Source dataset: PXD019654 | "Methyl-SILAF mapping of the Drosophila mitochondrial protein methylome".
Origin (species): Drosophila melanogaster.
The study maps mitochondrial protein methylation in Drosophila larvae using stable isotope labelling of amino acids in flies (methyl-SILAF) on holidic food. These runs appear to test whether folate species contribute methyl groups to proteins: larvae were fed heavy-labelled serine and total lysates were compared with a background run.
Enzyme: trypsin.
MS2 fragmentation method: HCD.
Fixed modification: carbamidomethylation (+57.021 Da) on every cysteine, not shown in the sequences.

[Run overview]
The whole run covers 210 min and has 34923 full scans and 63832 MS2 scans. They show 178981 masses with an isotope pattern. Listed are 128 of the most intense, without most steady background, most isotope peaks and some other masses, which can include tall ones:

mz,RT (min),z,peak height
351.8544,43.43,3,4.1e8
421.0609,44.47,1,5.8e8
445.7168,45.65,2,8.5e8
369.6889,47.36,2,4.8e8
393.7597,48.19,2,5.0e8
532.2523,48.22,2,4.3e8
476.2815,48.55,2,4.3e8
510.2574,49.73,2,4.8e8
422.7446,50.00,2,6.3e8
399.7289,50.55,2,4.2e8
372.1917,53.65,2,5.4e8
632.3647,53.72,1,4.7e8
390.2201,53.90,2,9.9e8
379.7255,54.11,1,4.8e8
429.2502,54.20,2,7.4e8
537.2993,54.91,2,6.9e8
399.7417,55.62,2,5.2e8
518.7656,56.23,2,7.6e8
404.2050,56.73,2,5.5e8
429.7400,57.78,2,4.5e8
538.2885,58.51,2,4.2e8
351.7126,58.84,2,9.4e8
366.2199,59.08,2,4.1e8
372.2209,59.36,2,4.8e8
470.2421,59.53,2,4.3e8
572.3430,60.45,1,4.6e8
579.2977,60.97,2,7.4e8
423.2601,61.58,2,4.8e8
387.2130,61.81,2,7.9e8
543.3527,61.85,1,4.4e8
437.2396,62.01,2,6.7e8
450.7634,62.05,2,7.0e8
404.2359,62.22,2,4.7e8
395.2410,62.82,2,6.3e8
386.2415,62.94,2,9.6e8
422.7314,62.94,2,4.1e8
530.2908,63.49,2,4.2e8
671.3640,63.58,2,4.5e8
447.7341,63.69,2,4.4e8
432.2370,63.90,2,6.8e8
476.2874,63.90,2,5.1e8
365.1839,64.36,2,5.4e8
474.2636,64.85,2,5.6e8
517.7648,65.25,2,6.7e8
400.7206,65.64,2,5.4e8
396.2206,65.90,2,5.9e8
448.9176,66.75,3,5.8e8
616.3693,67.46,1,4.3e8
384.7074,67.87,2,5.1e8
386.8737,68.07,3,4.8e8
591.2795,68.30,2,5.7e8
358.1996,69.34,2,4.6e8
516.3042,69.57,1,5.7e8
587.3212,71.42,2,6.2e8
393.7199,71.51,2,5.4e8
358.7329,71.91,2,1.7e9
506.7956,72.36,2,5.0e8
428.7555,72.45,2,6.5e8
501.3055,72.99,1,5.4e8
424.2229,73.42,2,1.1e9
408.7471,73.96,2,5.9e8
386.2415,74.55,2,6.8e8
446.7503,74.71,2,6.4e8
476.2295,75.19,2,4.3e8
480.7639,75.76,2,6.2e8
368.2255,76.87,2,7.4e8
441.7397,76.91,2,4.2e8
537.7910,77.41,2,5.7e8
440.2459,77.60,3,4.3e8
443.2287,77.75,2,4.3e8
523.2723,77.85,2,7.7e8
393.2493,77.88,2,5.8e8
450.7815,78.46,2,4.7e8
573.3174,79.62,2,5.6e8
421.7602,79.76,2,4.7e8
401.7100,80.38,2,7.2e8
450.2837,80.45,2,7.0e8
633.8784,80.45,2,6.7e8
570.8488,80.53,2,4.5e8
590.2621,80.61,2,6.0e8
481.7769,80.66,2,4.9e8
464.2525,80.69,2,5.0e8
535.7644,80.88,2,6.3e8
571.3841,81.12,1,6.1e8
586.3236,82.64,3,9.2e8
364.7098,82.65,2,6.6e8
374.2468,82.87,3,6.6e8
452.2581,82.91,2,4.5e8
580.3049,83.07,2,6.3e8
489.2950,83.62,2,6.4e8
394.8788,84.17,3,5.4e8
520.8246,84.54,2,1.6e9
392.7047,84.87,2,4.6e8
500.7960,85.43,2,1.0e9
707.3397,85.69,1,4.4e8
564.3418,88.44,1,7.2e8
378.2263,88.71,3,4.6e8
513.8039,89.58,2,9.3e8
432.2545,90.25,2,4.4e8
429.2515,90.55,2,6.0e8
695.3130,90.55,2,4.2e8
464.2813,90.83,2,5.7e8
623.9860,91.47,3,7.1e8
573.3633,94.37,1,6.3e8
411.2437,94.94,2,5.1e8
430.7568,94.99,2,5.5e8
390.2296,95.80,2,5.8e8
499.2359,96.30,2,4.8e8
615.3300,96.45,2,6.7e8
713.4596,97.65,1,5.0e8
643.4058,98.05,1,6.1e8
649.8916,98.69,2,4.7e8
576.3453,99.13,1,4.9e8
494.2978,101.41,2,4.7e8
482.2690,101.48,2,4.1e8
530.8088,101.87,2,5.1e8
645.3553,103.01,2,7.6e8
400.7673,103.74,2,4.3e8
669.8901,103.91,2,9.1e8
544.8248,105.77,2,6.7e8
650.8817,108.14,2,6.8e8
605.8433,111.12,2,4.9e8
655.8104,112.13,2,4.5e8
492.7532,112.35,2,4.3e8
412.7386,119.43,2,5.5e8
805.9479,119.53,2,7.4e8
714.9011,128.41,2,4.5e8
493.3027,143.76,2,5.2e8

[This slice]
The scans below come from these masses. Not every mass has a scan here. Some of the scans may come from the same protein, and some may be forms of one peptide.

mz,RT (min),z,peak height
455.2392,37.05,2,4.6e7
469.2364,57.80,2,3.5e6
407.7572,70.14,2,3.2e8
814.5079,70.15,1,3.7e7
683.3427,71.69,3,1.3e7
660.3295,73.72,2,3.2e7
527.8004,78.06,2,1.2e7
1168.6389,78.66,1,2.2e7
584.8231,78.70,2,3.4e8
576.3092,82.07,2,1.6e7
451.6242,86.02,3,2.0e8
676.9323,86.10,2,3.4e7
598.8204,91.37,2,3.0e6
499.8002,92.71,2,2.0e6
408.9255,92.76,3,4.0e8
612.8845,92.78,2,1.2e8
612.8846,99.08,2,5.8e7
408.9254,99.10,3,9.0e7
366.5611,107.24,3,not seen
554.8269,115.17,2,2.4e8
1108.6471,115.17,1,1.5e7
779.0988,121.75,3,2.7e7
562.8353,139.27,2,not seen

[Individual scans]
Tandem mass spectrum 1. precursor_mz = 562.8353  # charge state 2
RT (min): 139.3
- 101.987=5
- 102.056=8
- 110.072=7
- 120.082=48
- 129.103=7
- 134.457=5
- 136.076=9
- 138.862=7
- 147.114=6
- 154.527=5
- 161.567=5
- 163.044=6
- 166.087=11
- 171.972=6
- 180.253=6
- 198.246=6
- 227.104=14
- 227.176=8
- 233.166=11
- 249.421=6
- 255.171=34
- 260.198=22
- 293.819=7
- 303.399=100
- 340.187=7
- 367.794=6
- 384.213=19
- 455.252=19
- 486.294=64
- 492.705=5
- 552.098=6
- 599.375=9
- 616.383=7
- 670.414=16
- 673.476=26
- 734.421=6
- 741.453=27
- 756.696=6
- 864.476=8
Match: (fo)-LLEAAIPELK
Match confidence: 0.90
Next best: none close
Peak assignments: E immonium = 102.06; y1-H2O = 129.10; y1 = 147.11; a2 = 227.18; b2 = 255.17; y2 = 260.20; int(IPE) = 340.19; b3 = 384.21; b4 = 455.25; y4 = 486.29; y5 = 599.38; y6 = 670.41; y7 = 741.45

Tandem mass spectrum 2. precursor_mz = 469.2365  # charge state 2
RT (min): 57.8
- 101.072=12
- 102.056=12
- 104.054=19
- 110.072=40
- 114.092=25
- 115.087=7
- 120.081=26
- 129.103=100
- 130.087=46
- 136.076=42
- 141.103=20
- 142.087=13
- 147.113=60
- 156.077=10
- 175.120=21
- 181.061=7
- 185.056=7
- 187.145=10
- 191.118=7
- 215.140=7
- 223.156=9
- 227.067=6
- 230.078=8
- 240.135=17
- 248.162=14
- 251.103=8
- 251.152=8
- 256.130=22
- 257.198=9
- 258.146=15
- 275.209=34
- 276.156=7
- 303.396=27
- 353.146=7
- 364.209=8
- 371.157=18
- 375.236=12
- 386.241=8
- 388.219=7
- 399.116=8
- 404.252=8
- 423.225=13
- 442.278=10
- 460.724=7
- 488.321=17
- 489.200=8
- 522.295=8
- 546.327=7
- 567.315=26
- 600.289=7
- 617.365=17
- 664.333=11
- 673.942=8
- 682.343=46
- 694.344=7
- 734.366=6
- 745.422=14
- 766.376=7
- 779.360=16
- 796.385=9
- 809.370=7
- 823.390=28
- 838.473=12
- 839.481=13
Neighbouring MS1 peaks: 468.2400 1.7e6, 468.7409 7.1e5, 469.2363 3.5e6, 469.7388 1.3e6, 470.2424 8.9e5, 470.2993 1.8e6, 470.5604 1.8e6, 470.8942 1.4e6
Match: (fo)-LNDYEKK
Match confidence: 0.85
Next best: none close
Peak assignments: E immonium = 102.06; a1 = 114.09; y1-H2O = 129.10; y1-NH3 = 130.09; Y immonium = 136.08; b1 = 142.09; y1 = 147.11; b2 = 256.13; y2-H2O = 257.20; y2 = 275.21; b3-H2O = 353.15; b3 = 371.16; y3-H2O = 386.24; y3 = 404.25; parent-NH3++ = 460.72; y4 = 567.32; y5-H2O = 664.33; y5 = 682.34; y6-NH3 = 779.36; y6 = 796.39

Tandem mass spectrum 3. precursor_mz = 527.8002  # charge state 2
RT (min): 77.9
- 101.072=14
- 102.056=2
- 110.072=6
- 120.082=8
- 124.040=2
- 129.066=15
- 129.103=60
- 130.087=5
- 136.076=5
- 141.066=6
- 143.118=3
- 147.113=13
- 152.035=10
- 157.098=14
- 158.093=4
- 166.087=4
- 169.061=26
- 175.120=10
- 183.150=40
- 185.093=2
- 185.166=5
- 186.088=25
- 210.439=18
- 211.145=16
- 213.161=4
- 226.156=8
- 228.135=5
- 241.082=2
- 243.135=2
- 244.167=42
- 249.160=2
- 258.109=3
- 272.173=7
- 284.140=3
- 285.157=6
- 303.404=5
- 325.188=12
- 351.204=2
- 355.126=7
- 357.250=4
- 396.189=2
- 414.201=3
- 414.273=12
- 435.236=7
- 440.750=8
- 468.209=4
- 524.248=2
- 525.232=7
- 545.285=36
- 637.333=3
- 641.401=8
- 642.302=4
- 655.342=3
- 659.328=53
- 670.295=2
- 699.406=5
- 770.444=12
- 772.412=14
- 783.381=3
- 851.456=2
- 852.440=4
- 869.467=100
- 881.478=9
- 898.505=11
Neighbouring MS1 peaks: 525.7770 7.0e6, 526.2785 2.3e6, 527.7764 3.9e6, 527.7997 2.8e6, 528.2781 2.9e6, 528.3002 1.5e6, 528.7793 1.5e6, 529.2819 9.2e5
Match: GVQENLGLPK
Match confidence: 0.99
Next best: none close
Peak assignments: Q immonium = 101.07; E immonium = 102.06; a2 = 129.10; y1-NH3 = 130.09; y1 = 147.11; b2 = 157.10; y2-H2O = 226.16; y2 = 244.17; b3 = 285.16; y3 = 357.25; b4-H2O = 396.19; b4 = 414.20; y4 = 414.27; y8-H2O++ = 440.75; y6 = 641.40; y7 = 770.44; y8-NH3 = 881.48; y8 = 898.51

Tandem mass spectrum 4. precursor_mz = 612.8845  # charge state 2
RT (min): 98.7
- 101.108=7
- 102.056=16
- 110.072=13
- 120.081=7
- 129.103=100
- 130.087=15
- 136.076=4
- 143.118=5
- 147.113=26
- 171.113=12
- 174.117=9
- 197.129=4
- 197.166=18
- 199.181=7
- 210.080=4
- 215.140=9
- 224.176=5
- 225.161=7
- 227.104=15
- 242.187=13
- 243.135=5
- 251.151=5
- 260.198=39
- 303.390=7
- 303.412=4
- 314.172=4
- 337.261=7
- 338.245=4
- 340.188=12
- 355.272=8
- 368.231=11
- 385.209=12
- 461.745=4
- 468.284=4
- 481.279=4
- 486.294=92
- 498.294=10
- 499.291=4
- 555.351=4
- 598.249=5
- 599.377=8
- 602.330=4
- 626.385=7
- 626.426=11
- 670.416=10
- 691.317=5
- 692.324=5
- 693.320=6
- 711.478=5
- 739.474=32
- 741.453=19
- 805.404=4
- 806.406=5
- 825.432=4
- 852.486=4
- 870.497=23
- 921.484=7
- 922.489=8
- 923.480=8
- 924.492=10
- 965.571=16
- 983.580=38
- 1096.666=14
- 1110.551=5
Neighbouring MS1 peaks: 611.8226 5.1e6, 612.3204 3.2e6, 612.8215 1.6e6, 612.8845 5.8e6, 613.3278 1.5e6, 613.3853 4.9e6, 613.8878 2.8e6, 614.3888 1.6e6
Against scan 1, the neutral mass is about 100.10 Da heavier. The peaks in common include that scan's y1, y2, y4, y5, y6 and y7. Moved by the same mass: that scan's b2 to 355.27 (b3 here), b4 to 555.35 (b5 here).
Match: KLLEAAIPELK
Match confidence: 0.99
Next best: none close
Peak assignments: a1 = 101.11; E immonium = 102.06; y1-H2O = 129.10; y1-NH3 = 130.09; y1 = 147.11; int(LE-CO) = 215.14; b2-H2O = 224.18; b2-NH3 = 225.16; int(PE) = 227.10; b2 = 242.19; int(LE) = 243.14; y2 = 260.20; int(LEA) = 314.17; b3-H2O = 337.26; b3-NH3 = 338.25; int(IPE) = 340.19; b3 = 355.27; int(LEAA) = 385.21; y4-H2O = 468.28; y4 = 486.29; b5 = 555.35; y5 = 599.38; b6 = 626.39; y6 = 670.42; a7 = 711.48; b7 = 739.47; y7 = 741.45; y8-H2O = 852.49; y8 = 870.50; b9 = 965.57; y9 = 983.58; y10 = 1096.67

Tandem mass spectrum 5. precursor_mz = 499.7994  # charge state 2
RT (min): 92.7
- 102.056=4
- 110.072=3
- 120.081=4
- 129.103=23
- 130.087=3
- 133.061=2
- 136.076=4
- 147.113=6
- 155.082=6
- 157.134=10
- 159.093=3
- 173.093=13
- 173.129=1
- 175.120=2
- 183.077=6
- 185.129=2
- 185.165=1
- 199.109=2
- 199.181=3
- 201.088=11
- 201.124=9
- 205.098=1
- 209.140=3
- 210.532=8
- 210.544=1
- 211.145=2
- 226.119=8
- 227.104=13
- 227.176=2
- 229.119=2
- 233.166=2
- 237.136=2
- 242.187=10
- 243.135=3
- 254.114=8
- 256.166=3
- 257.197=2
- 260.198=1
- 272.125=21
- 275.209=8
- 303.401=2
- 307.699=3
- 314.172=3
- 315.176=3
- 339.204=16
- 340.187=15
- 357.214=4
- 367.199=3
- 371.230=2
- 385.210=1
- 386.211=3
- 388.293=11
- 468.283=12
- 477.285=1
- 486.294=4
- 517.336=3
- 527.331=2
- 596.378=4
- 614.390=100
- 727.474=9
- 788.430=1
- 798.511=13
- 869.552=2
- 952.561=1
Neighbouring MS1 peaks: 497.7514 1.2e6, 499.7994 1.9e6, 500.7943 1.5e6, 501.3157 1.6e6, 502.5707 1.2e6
Match: EAAIPELKK
Match confidence: 0.99
Next best: none close
Peak assignments: a1 = 102.06; y1-H2O = 129.10; y1-NH3 = 130.09; y1 = 147.11; int(AI-CO) = 157.13; a2 = 173.09; b2-H2O = 183.08; int(AI) = 185.13; int(PE-CO) = 199.11; b2 = 201.09; int(IP) = 211.15; int(PE) = 227.10; int(LK) = 242.19; int(EL) = 243.14; b3-H2O = 254.11; int(AAI) = 256.17; y2-H2O = 257.20; b3 = 272.13; y2 = 275.21; y5++ = 307.70; int(IPE) = 340.19; a4 = 357.21; b4-H2O = 367.20; int(ELK) = 371.23; b4 = 385.21; y3 = 388.29; int(PELK) = 468.28; y4 = 517.34; y5-H2O = 596.38; y5 = 614.39; y6 = 727.47; y7 = 798.51; y8 = 869.55

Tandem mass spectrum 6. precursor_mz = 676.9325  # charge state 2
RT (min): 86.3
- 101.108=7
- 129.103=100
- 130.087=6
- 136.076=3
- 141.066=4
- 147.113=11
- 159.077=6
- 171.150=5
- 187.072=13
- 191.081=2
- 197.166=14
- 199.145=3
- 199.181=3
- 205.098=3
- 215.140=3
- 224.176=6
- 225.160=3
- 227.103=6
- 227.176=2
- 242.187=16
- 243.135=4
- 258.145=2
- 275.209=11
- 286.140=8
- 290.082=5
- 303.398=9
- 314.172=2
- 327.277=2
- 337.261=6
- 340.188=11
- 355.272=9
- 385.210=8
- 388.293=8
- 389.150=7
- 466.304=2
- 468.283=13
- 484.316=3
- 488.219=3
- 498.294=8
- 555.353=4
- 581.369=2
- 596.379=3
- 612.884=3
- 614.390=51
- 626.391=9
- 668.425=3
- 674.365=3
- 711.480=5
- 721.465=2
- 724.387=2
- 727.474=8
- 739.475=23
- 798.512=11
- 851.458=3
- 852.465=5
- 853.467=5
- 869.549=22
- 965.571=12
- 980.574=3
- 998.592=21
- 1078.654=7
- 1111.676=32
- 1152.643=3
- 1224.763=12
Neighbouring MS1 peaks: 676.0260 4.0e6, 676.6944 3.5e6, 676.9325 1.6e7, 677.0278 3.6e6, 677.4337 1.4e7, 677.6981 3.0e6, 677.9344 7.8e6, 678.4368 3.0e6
Relative to scan 4, this peptide measures about 128.10 Da heavier. Shared peaks include that scan's b2, b3, b5, b6, b7, b9 and y1. Moved by the same mass: scan 4's y2 to 388.29 (y3 here), y4 to 614.39 (y5 here), y5 to 727.47 (y6 here), y6 to 798.51 (y7 here), y7 to 869.55 (y8 here).
Match: KLLEAAIPELKK
Match confidence: 0.99
Next best: none close
Peak assignments: a1 = 101.11; y1-H2O = 129.10; y1-NH3 = 130.09; y1 = 147.11; int(LL-CO) = 199.18; int(LE-CO) = 215.14; b2-H2O = 224.18; b2-NH3 = 225.16; int(PE) = 227.10; int(LL) = 227.18; b2 = 242.19; int(LE) = 243.14; y2 = 275.21; int(LEA) = 314.17; a3 = 327.28; b3-H2O = 337.26; int(IPE) = 340.19; b3 = 355.27; int(LEAA) = 385.21; y3 = 388.29; b4-H2O = 466.30; int(PELK) = 468.28; b4 = 484.32; b5 = 555.35; y5-H2O = 596.38; y11++ = 612.88; y5 = 614.39; b6 = 626.39; parent-NH3++ = 668.43; a7 = 711.48; b7-H2O = 721.47; y6 = 727.47; b7 = 739.48; y7 = 798.51; y8 = 869.55; b9 = 965.57; y9-H2O = 980.57; y9 = 998.59; b10 = 1078.65; y10 = 1111.68; y11 = 1224.76

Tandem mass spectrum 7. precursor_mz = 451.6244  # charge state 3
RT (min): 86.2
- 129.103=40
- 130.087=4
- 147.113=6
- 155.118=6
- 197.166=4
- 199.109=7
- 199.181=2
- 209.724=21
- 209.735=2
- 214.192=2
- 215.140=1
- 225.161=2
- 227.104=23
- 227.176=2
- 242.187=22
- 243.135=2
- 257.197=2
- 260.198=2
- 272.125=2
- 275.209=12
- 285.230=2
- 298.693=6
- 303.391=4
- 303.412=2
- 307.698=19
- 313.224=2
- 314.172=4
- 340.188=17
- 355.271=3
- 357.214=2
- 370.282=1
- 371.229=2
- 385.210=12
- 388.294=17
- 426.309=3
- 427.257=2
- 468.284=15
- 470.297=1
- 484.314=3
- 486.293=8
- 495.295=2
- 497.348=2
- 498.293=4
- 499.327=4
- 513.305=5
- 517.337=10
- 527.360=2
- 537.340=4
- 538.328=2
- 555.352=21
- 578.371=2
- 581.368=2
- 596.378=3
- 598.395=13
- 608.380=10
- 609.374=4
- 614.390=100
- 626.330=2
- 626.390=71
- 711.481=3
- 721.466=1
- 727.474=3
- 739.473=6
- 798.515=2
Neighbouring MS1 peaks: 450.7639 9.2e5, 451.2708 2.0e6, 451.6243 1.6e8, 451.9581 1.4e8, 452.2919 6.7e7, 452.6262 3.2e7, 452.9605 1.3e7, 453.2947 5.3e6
Same neutral mass as scan 6, at another charge and at about the same time. The peaks in common include that scan's b6, b7, y1, y2, y3, y5, y6 and y7.
Match: KLLEAAIPELKK
Match confidence: 0.99
Next best: none close
Peak assignments: y1-H2O = 129.10; y1-NH3 = 130.09; y1 = 147.11; int(PE-CO) = 199.11; int(LL-CO) = 199.18; a2 = 214.19; int(LE-CO) = 215.14; b2-NH3 = 225.16; int(PE) = 227.10; int(LL) = 227.18; b2 = 242.19; int(LE) = 243.14; y2-H2O = 257.20; int(EAA) = 272.13; y2 = 275.21; y5-H2O++ = 298.69; y5++ = 307.70; int(LEA) = 314.17; int(IPE) = 340.19; b3 = 355.27; y3-H2O = 370.28; y10+++ = 371.23; int(LEAA) = 385.21; y3 = 388.29; int(LLEA) = 427.26; int(PELK) = 468.28; b4 = 484.31; y4-H2O = 499.33; y4 = 517.34; a5 = 527.36; b5-H2O = 537.34; b5-NH3 = 538.33; b5 = 555.35; y5-H2O = 596.38; a6 = 598.40; b6-H2O = 608.38; y5 = 614.39; b6 = 626.39; a7 = 711.48; b7-H2O = 721.47; y6 = 727.47; b7 = 739.47; y7 = 798.52

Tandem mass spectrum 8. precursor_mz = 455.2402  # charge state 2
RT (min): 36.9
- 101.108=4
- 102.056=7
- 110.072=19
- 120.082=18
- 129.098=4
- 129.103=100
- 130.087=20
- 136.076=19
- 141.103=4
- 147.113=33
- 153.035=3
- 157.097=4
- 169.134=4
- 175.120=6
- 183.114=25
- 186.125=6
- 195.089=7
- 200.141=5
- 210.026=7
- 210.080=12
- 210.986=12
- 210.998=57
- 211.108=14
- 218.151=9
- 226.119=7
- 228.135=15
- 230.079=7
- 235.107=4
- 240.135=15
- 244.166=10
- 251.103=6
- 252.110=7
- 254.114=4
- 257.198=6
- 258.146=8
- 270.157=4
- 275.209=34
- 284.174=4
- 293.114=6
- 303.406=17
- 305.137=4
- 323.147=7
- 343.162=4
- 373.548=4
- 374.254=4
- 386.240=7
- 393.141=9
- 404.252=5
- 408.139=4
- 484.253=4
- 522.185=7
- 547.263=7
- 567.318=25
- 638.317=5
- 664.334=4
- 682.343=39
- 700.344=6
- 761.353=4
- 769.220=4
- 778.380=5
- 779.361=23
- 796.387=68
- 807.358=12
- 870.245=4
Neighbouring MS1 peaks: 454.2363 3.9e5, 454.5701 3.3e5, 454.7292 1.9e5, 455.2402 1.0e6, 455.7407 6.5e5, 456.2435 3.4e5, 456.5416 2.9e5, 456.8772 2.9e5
Relative to scan 2, the neutral mass is about 27.99 Da lighter. Shared peaks include scan 2's y1, y2, y3, y4, y5 and y6. Shifted by that mass: that scan's b2 to 228.14, b3 to 343.16.
Match: LNDYEKK
Match confidence: 0.99
Next best: none close
Peak assignments: K immonium = 101.11; E immonium = 102.06; y1-H2O = 129.10; y1-NH3 = 130.09; Y immonium = 136.08; y1 = 147.11; a2 = 200.14; b2-NH3 = 211.11; b2 = 228.14; y2-H2O = 257.20; y2 = 275.21; b3 = 343.16; y3-H2O = 386.24; int(NDY) = 393.14; y3 = 404.25; int(DYE) = 408.14; int(NDYE) = 522.19; y4 = 567.32; y5-H2O = 664.33; y5 = 682.34; y6-H2O = 778.38; y6-NH3 = 779.36; y6 = 796.39

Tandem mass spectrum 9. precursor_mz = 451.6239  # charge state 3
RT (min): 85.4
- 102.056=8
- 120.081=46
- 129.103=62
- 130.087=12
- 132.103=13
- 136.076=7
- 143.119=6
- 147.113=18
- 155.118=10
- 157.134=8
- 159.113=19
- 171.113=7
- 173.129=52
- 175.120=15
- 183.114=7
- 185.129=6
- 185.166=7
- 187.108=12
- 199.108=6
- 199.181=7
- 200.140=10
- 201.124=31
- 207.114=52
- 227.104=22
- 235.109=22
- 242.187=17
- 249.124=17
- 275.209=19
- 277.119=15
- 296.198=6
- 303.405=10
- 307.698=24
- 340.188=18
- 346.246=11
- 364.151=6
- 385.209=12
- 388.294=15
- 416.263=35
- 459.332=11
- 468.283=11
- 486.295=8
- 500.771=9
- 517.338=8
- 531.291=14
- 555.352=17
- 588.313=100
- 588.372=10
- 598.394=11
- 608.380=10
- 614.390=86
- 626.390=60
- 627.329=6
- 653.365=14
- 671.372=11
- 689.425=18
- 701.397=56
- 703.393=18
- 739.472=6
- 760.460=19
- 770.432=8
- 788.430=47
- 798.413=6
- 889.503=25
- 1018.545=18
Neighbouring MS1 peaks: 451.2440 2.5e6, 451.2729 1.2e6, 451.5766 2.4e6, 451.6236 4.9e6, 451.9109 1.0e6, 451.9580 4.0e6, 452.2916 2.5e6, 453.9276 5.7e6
Same neutral mass as scan 6, at another charge. Shared peaks include scan 6's b2, b5, b6, b7, y1, y2, y3 and y5.
Match: KLLEAAIPELKK
Match confidence: 0.99
Next best: none close
Peak assignments: E immonium = 102.06; y1-H2O = 129.10; y1-NH3 = 130.09; y1 = 147.11; b2 = 242.19; y2 = 275.21; y5++ = 307.70; int(IPE) = 340.19; int(LEAA) = 385.21; y3 = 388.29; int(PELK) = 468.28; y4 = 517.34; b5 = 555.35; a6 = 598.39; b6-H2O = 608.38; y5 = 614.39; b6 = 626.39; b7 = 739.47

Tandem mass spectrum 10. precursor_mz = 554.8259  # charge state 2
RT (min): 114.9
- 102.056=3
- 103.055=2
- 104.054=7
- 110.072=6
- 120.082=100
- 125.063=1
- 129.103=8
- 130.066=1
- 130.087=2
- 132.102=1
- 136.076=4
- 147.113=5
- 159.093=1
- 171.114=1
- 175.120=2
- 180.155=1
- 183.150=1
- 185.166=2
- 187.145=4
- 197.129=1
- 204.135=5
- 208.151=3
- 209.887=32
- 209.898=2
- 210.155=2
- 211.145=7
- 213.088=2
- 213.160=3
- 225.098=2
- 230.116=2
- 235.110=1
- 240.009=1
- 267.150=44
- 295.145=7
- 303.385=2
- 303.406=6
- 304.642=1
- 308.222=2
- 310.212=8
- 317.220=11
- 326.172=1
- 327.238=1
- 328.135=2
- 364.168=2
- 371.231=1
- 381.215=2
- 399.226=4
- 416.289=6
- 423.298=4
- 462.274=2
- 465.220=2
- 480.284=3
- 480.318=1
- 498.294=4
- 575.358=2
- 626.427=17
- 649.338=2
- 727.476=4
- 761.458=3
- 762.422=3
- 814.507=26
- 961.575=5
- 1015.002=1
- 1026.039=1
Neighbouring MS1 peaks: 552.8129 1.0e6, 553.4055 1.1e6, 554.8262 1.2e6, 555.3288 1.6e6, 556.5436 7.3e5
Match: FFSTPLVLGK
Match confidence: 0.99
Next best: none close
Peak assignments: F immonium = 120.08; y1-H2O = 129.10; y1-NH3 = 130.09; y1 = 147.11; int(LG) = 171.11; int(PL-CO) = 183.15; int(LV-CO) = 185.17; y2 = 204.14; int(PL) = 211.15; int(LV) = 213.16; int(FS) = 235.11; a2 = 267.15; b2 = 295.15; int(PLV) = 310.21; y3 = 317.22; b3-H2O = 364.17; int(STPL) = 399.23; y4 = 416.29; int(PLVL) = 423.30; b4-H2O = 465.22; int(PLVLG) = 480.32; y6 = 626.43; y7 = 727.48; y8 = 814.51; y9 = 961.58

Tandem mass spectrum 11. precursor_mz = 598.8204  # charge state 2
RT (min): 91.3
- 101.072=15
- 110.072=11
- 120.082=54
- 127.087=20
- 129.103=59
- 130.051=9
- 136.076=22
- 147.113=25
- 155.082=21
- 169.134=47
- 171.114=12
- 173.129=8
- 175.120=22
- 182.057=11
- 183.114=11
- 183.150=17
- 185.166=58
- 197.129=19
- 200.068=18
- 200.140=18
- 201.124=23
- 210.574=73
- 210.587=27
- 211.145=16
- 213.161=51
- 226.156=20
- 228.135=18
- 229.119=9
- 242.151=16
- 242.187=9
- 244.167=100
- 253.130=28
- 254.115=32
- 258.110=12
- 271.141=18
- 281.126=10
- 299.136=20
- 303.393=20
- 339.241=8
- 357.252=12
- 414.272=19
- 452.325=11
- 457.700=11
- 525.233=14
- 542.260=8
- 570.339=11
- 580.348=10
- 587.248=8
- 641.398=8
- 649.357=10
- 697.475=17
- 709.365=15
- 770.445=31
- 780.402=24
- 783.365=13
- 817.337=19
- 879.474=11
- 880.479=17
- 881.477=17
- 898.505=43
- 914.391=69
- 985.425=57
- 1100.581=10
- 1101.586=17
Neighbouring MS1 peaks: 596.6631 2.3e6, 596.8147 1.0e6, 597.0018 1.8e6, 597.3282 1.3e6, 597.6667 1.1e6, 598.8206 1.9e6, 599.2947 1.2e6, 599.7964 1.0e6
Against scan 3, the neutral mass is about 142.04 Da heavier. Recurring here: scan 3's y1, y2, y3, y4, y6, y7 and y8. Shifted by that mass: scan 3's b2 to 299.14 (b3 here).
Match: (fo)-NGVQENLGLPK
Match confidence: 0.75
Next best: none close
Peak assignments: Q immonium = 101.07; y1-H2O = 129.10; y1 = 147.11; b2-H2O = 182.06; b2 = 200.07; y2-H2O = 226.16; y2 = 244.17; a3 = 271.14; b3-H2O = 281.13; b3 = 299.14; y3-H2O = 339.24; y3 = 357.25; y4 = 414.27; y6 = 641.40; y7 = 770.45; b7 = 783.37; y8-NH3 = 881.48; y8 = 898.51

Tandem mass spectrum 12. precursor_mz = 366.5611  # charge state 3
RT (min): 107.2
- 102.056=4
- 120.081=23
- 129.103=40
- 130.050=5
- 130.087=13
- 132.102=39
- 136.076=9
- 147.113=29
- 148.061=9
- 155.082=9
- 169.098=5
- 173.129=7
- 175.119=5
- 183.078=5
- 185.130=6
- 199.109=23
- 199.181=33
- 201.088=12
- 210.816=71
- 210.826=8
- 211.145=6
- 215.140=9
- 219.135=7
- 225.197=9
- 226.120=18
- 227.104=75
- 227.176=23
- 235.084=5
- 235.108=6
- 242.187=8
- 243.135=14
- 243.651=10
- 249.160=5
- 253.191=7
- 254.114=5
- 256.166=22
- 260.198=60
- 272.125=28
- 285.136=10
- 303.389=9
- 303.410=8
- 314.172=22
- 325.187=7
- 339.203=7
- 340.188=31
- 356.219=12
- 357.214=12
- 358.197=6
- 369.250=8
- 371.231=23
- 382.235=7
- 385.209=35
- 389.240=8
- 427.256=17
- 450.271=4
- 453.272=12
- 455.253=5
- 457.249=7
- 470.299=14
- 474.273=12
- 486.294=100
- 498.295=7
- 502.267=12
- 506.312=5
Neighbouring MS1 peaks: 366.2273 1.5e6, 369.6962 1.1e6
Match: LLEAAIPELK with an M+1 precursor
Match confidence: 0.99
Next best: none close
Peak assignments: E immonium = 102.06; y1-H2O = 129.10; y1-NH3 = 130.09; y1 = 147.11; a2 = 199.18; b2 = 227.18; y2-H2O = 242.19; y4++ = 243.65; int(EAA-H2O) = 254.11; int(AAI) = 256.17; y2 = 260.20; int(EAA) = 272.13; int(LEA) = 314.17; int(IPE) = 340.19; b3 = 356.22; y7++ = 371.23; int(LEAA) = 385.21; y3 = 389.24; b4 = 427.26; int(IPEL) = 453.27; a5 = 470.30; y4 = 486.29; b5 = 498.30

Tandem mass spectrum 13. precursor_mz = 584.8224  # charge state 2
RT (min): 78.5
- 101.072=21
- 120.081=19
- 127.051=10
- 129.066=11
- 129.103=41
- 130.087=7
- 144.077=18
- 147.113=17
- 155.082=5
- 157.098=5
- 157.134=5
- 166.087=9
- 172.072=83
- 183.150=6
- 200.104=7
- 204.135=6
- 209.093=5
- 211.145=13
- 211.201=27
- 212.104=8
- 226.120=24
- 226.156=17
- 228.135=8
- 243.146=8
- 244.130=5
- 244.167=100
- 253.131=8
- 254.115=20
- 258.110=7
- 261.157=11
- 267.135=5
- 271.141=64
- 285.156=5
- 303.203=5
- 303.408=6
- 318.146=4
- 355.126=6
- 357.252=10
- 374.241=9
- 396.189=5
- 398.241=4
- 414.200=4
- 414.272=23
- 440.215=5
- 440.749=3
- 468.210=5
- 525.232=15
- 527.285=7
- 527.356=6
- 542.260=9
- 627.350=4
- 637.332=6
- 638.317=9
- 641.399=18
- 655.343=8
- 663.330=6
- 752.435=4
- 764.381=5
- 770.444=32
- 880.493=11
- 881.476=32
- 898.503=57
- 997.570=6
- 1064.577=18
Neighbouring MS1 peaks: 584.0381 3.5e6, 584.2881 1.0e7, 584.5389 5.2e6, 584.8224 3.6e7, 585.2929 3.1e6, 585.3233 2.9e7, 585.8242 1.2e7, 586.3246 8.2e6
Relative to scan 3, this peptide measures about 114.04 Da heavier. Recurring here: that scan's y1, y2, y3, y4, y6, y7 and y8. Moved by the same mass: scan 3's b2 to 271.14 (b3 here).
Match: NGVQENLGLPK
Match confidence: 0.99
Next best: none close
Peak assignments: Q immonium = 101.07; y1-H2O = 129.10; y1-NH3 = 130.09; a2 = 144.08; y1 = 147.11; int(GV) = 157.10; b2 = 172.07; int(LP-CO) = 183.15; int(LP) = 211.15; y2-H2O = 226.16; int(VQ) = 228.14; a3 = 243.15; y2 = 244.17; b3-H2O = 253.13; b3-NH3 = 254.12; int(QE) = 258.11; b3 = 271.14; int(GVQ) = 285.16; y3 = 357.25; int(NLGL) = 398.24; int(GVQE) = 414.20; y4 = 414.27; y8-H2O++ = 440.75; y5 = 527.36; y6 = 641.40; y7-H2O = 752.44; y7 = 770.44; y8-H2O = 880.49; y8-NH3 = 881.48; y8 = 898.50; y9 = 997.57

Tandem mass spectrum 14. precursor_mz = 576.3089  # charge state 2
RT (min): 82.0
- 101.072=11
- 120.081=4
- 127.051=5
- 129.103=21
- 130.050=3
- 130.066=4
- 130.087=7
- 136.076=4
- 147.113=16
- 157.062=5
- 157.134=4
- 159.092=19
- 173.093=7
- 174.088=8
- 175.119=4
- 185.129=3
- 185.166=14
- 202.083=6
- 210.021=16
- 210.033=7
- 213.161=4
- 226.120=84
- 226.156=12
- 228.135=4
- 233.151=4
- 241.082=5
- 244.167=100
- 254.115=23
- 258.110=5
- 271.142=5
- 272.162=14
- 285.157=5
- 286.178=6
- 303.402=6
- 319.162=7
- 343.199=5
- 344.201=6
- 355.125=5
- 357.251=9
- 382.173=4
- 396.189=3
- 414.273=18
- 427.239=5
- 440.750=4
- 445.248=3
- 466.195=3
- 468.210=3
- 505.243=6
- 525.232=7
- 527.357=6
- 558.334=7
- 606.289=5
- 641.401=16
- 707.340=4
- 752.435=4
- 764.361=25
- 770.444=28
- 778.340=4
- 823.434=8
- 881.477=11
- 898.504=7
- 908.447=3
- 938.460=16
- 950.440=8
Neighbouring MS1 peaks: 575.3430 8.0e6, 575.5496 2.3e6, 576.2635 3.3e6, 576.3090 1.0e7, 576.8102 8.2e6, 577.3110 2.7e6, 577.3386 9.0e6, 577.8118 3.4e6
Compared with scan 13, this peptide measures about 17.03 Da lighter. Shared peaks include scan 13's y1, y2, y3, y4, y5, y6, y7 and y8. Shifted by that mass: that scan's b3 to 254.12.
Match: N(-nh3)GVQENLGLPK
Match confidence: 0.70
Next best: none close
Peak assignments: Q immonium = 101.07; a2 = 127.05; y1-H2O = 129.10; y1-NH3 = 130.09; y1 = 147.11; a3 = 226.12; y2-H2O = 226.16; int(VQ) = 228.14; y2 = 244.17; b3 = 254.12; int(QE) = 258.11; int(GVQ) = 285.16; y3 = 357.25; b4 = 382.17; y4 = 414.27; y8-H2O++ = 440.75; y5 = 527.36; y6 = 641.40; y7-H2O = 752.44; y7 = 770.44; b8-NH3 = 778.34; y8-NH3 = 881.48; y8 = 898.50; b9 = 908.45

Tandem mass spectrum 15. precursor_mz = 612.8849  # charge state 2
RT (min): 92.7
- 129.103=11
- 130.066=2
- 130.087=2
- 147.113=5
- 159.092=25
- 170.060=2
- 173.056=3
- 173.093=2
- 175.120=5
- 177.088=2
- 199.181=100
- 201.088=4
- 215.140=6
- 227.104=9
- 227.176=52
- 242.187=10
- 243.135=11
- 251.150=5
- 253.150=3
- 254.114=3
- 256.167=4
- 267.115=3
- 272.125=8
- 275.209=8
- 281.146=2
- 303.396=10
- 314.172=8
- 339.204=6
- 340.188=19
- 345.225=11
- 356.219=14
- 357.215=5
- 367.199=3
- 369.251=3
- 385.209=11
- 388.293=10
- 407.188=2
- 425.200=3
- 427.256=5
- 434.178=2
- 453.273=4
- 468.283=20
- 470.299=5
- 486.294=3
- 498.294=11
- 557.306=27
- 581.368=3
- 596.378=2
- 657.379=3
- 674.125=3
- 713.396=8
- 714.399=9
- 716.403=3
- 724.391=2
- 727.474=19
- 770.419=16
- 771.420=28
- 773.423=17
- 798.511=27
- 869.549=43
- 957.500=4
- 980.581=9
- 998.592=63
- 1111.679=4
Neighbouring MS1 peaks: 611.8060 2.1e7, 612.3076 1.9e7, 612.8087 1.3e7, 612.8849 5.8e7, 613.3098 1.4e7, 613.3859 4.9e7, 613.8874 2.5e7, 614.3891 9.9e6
Against scan 9, this peptide measures about 128.09 Da lighter. Recurring here: scan 9's y1, y2 and y3. Shifted by that mass: scan 9's b5 to 427.26 (b4 here), b6 to 498.29 (b5 here).
Match: LLEAAIPELKK
Match confidence: 0.99
Next best: none close
Peak assignments: y1-H2O = 129.10; y1-NH3 = 130.09; y1 = 147.11; int(EA-CO) = 173.09; a2 = 199.18; int(EA) = 201.09; int(LE-CO) = 215.14; int(PE) = 227.10; b2 = 227.18; int(LK) = 242.19; int(LE) = 243.14; int(EAA-H2O) = 254.11; int(AAI) = 256.17; int(EAA) = 272.13; y2 = 275.21; int(LEA) = 314.17; int(IPE) = 340.19; b3 = 356.22; int(LEAA) = 385.21; y3 = 388.29; b4 = 427.26; int(IPEL) = 453.27; int(PELK) = 468.28; a5 = 470.30; b5 = 498.29; y5-H2O = 596.38; y6 = 727.47; y7 = 798.51; y8 = 869.55; y9-H2O = 980.58; y9 = 998.59; y10 = 1111.68

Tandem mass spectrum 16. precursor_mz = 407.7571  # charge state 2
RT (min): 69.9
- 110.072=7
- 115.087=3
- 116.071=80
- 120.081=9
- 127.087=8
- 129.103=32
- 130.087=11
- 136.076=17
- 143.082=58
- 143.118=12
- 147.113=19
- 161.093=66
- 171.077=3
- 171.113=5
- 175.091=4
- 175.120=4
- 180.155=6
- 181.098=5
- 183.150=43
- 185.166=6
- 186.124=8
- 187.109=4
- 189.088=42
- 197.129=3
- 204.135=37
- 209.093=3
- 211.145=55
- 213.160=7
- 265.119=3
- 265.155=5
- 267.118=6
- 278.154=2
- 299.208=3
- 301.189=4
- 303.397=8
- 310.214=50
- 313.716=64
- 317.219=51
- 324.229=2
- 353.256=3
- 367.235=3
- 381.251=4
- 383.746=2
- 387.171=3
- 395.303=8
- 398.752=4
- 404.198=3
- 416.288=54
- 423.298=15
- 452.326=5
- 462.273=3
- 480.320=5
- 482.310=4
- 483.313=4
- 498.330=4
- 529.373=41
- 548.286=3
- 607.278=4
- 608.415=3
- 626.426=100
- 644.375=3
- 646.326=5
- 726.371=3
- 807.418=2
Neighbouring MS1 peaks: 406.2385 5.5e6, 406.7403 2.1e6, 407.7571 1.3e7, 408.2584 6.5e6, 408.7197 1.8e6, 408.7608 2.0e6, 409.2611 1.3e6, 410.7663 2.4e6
Relative to scan 10, this peptide measures about 294.14 Da lighter. The peaks in common include that scan's y1, y2, y3, y4 and y6.
Match: STPLVLGK
Match confidence: 0.99
Next best: none close
Peak assignments: y1-H2O = 129.10; y1-NH3 = 130.09; int(LG-CO) = 143.12; y1 = 147.11; a2 = 161.09; b2-H2O = 171.08; int(LG) = 171.11; int(PL-CO) = 183.15; int(LV-CO) = 185.17; y2-H2O = 186.12; y2-NH3 = 187.11; b2 = 189.09; y2 = 204.14; int(PL) = 211.15; int(LV) = 213.16; y3-H2O = 299.21; int(PLV) = 310.21; y6++ = 313.72; y3 = 317.22; parent-H2O++ = 398.75; y4 = 416.29; int(PLVL) = 423.30; int(PLVLG) = 480.32; y5 = 529.37; y6 = 626.43

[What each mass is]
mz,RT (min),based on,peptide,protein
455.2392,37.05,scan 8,LNDYEKK,Mdh2
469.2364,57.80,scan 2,(fo)-LNDYEKK,Mdh2
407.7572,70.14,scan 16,STPLVLGK,Mdh2
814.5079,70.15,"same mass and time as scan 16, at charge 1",STPLVLGK,Mdh2
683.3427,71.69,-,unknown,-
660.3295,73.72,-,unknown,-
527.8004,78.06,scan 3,GVQENLGLPK,Mdh2
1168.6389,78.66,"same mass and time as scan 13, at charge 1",NGVQENLGLPK,Mdh2
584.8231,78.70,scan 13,NGVQENLGLPK,Mdh2
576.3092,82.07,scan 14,N(-nh3)GVQENLGLPK (uncertain),"Mdh2, if the peptide is right"
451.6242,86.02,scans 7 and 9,KLLEAAIPELKK,Mdh2
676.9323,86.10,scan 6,KLLEAAIPELKK,Mdh2
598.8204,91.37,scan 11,(fo)-NGVQENLGLPK (uncertain),"Mdh2, if the peptide is right"
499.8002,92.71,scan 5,EAAIPELKK,Mdh2
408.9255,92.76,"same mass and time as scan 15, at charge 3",LLEAAIPELKK,Mdh2
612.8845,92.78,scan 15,LLEAAIPELKK,Mdh2
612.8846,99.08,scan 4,KLLEAAIPELK,Mdh2
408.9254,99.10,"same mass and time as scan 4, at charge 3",KLLEAAIPELK,Mdh2
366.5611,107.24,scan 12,LLEAAIPELK with an M+1 precursor,Mdh2
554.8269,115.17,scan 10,FFSTPLVLGK,Mdh2
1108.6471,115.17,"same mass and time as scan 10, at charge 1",FFSTPLVLGK,Mdh2
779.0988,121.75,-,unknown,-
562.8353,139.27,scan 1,(fo)-LLEAAIPELK,Mdh2

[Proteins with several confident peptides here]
- Scans 1, 2, 3, 4, 5, 6, 7, 8, 9, 10, 12, 13, 15 and 16: 10 peptides of Malate dehydrogenase, mitochondrial (Mdh2, Q9VEB1). These scans cover residues 287-325 of its 336 residues. Scans 11 and 14 may belong here too.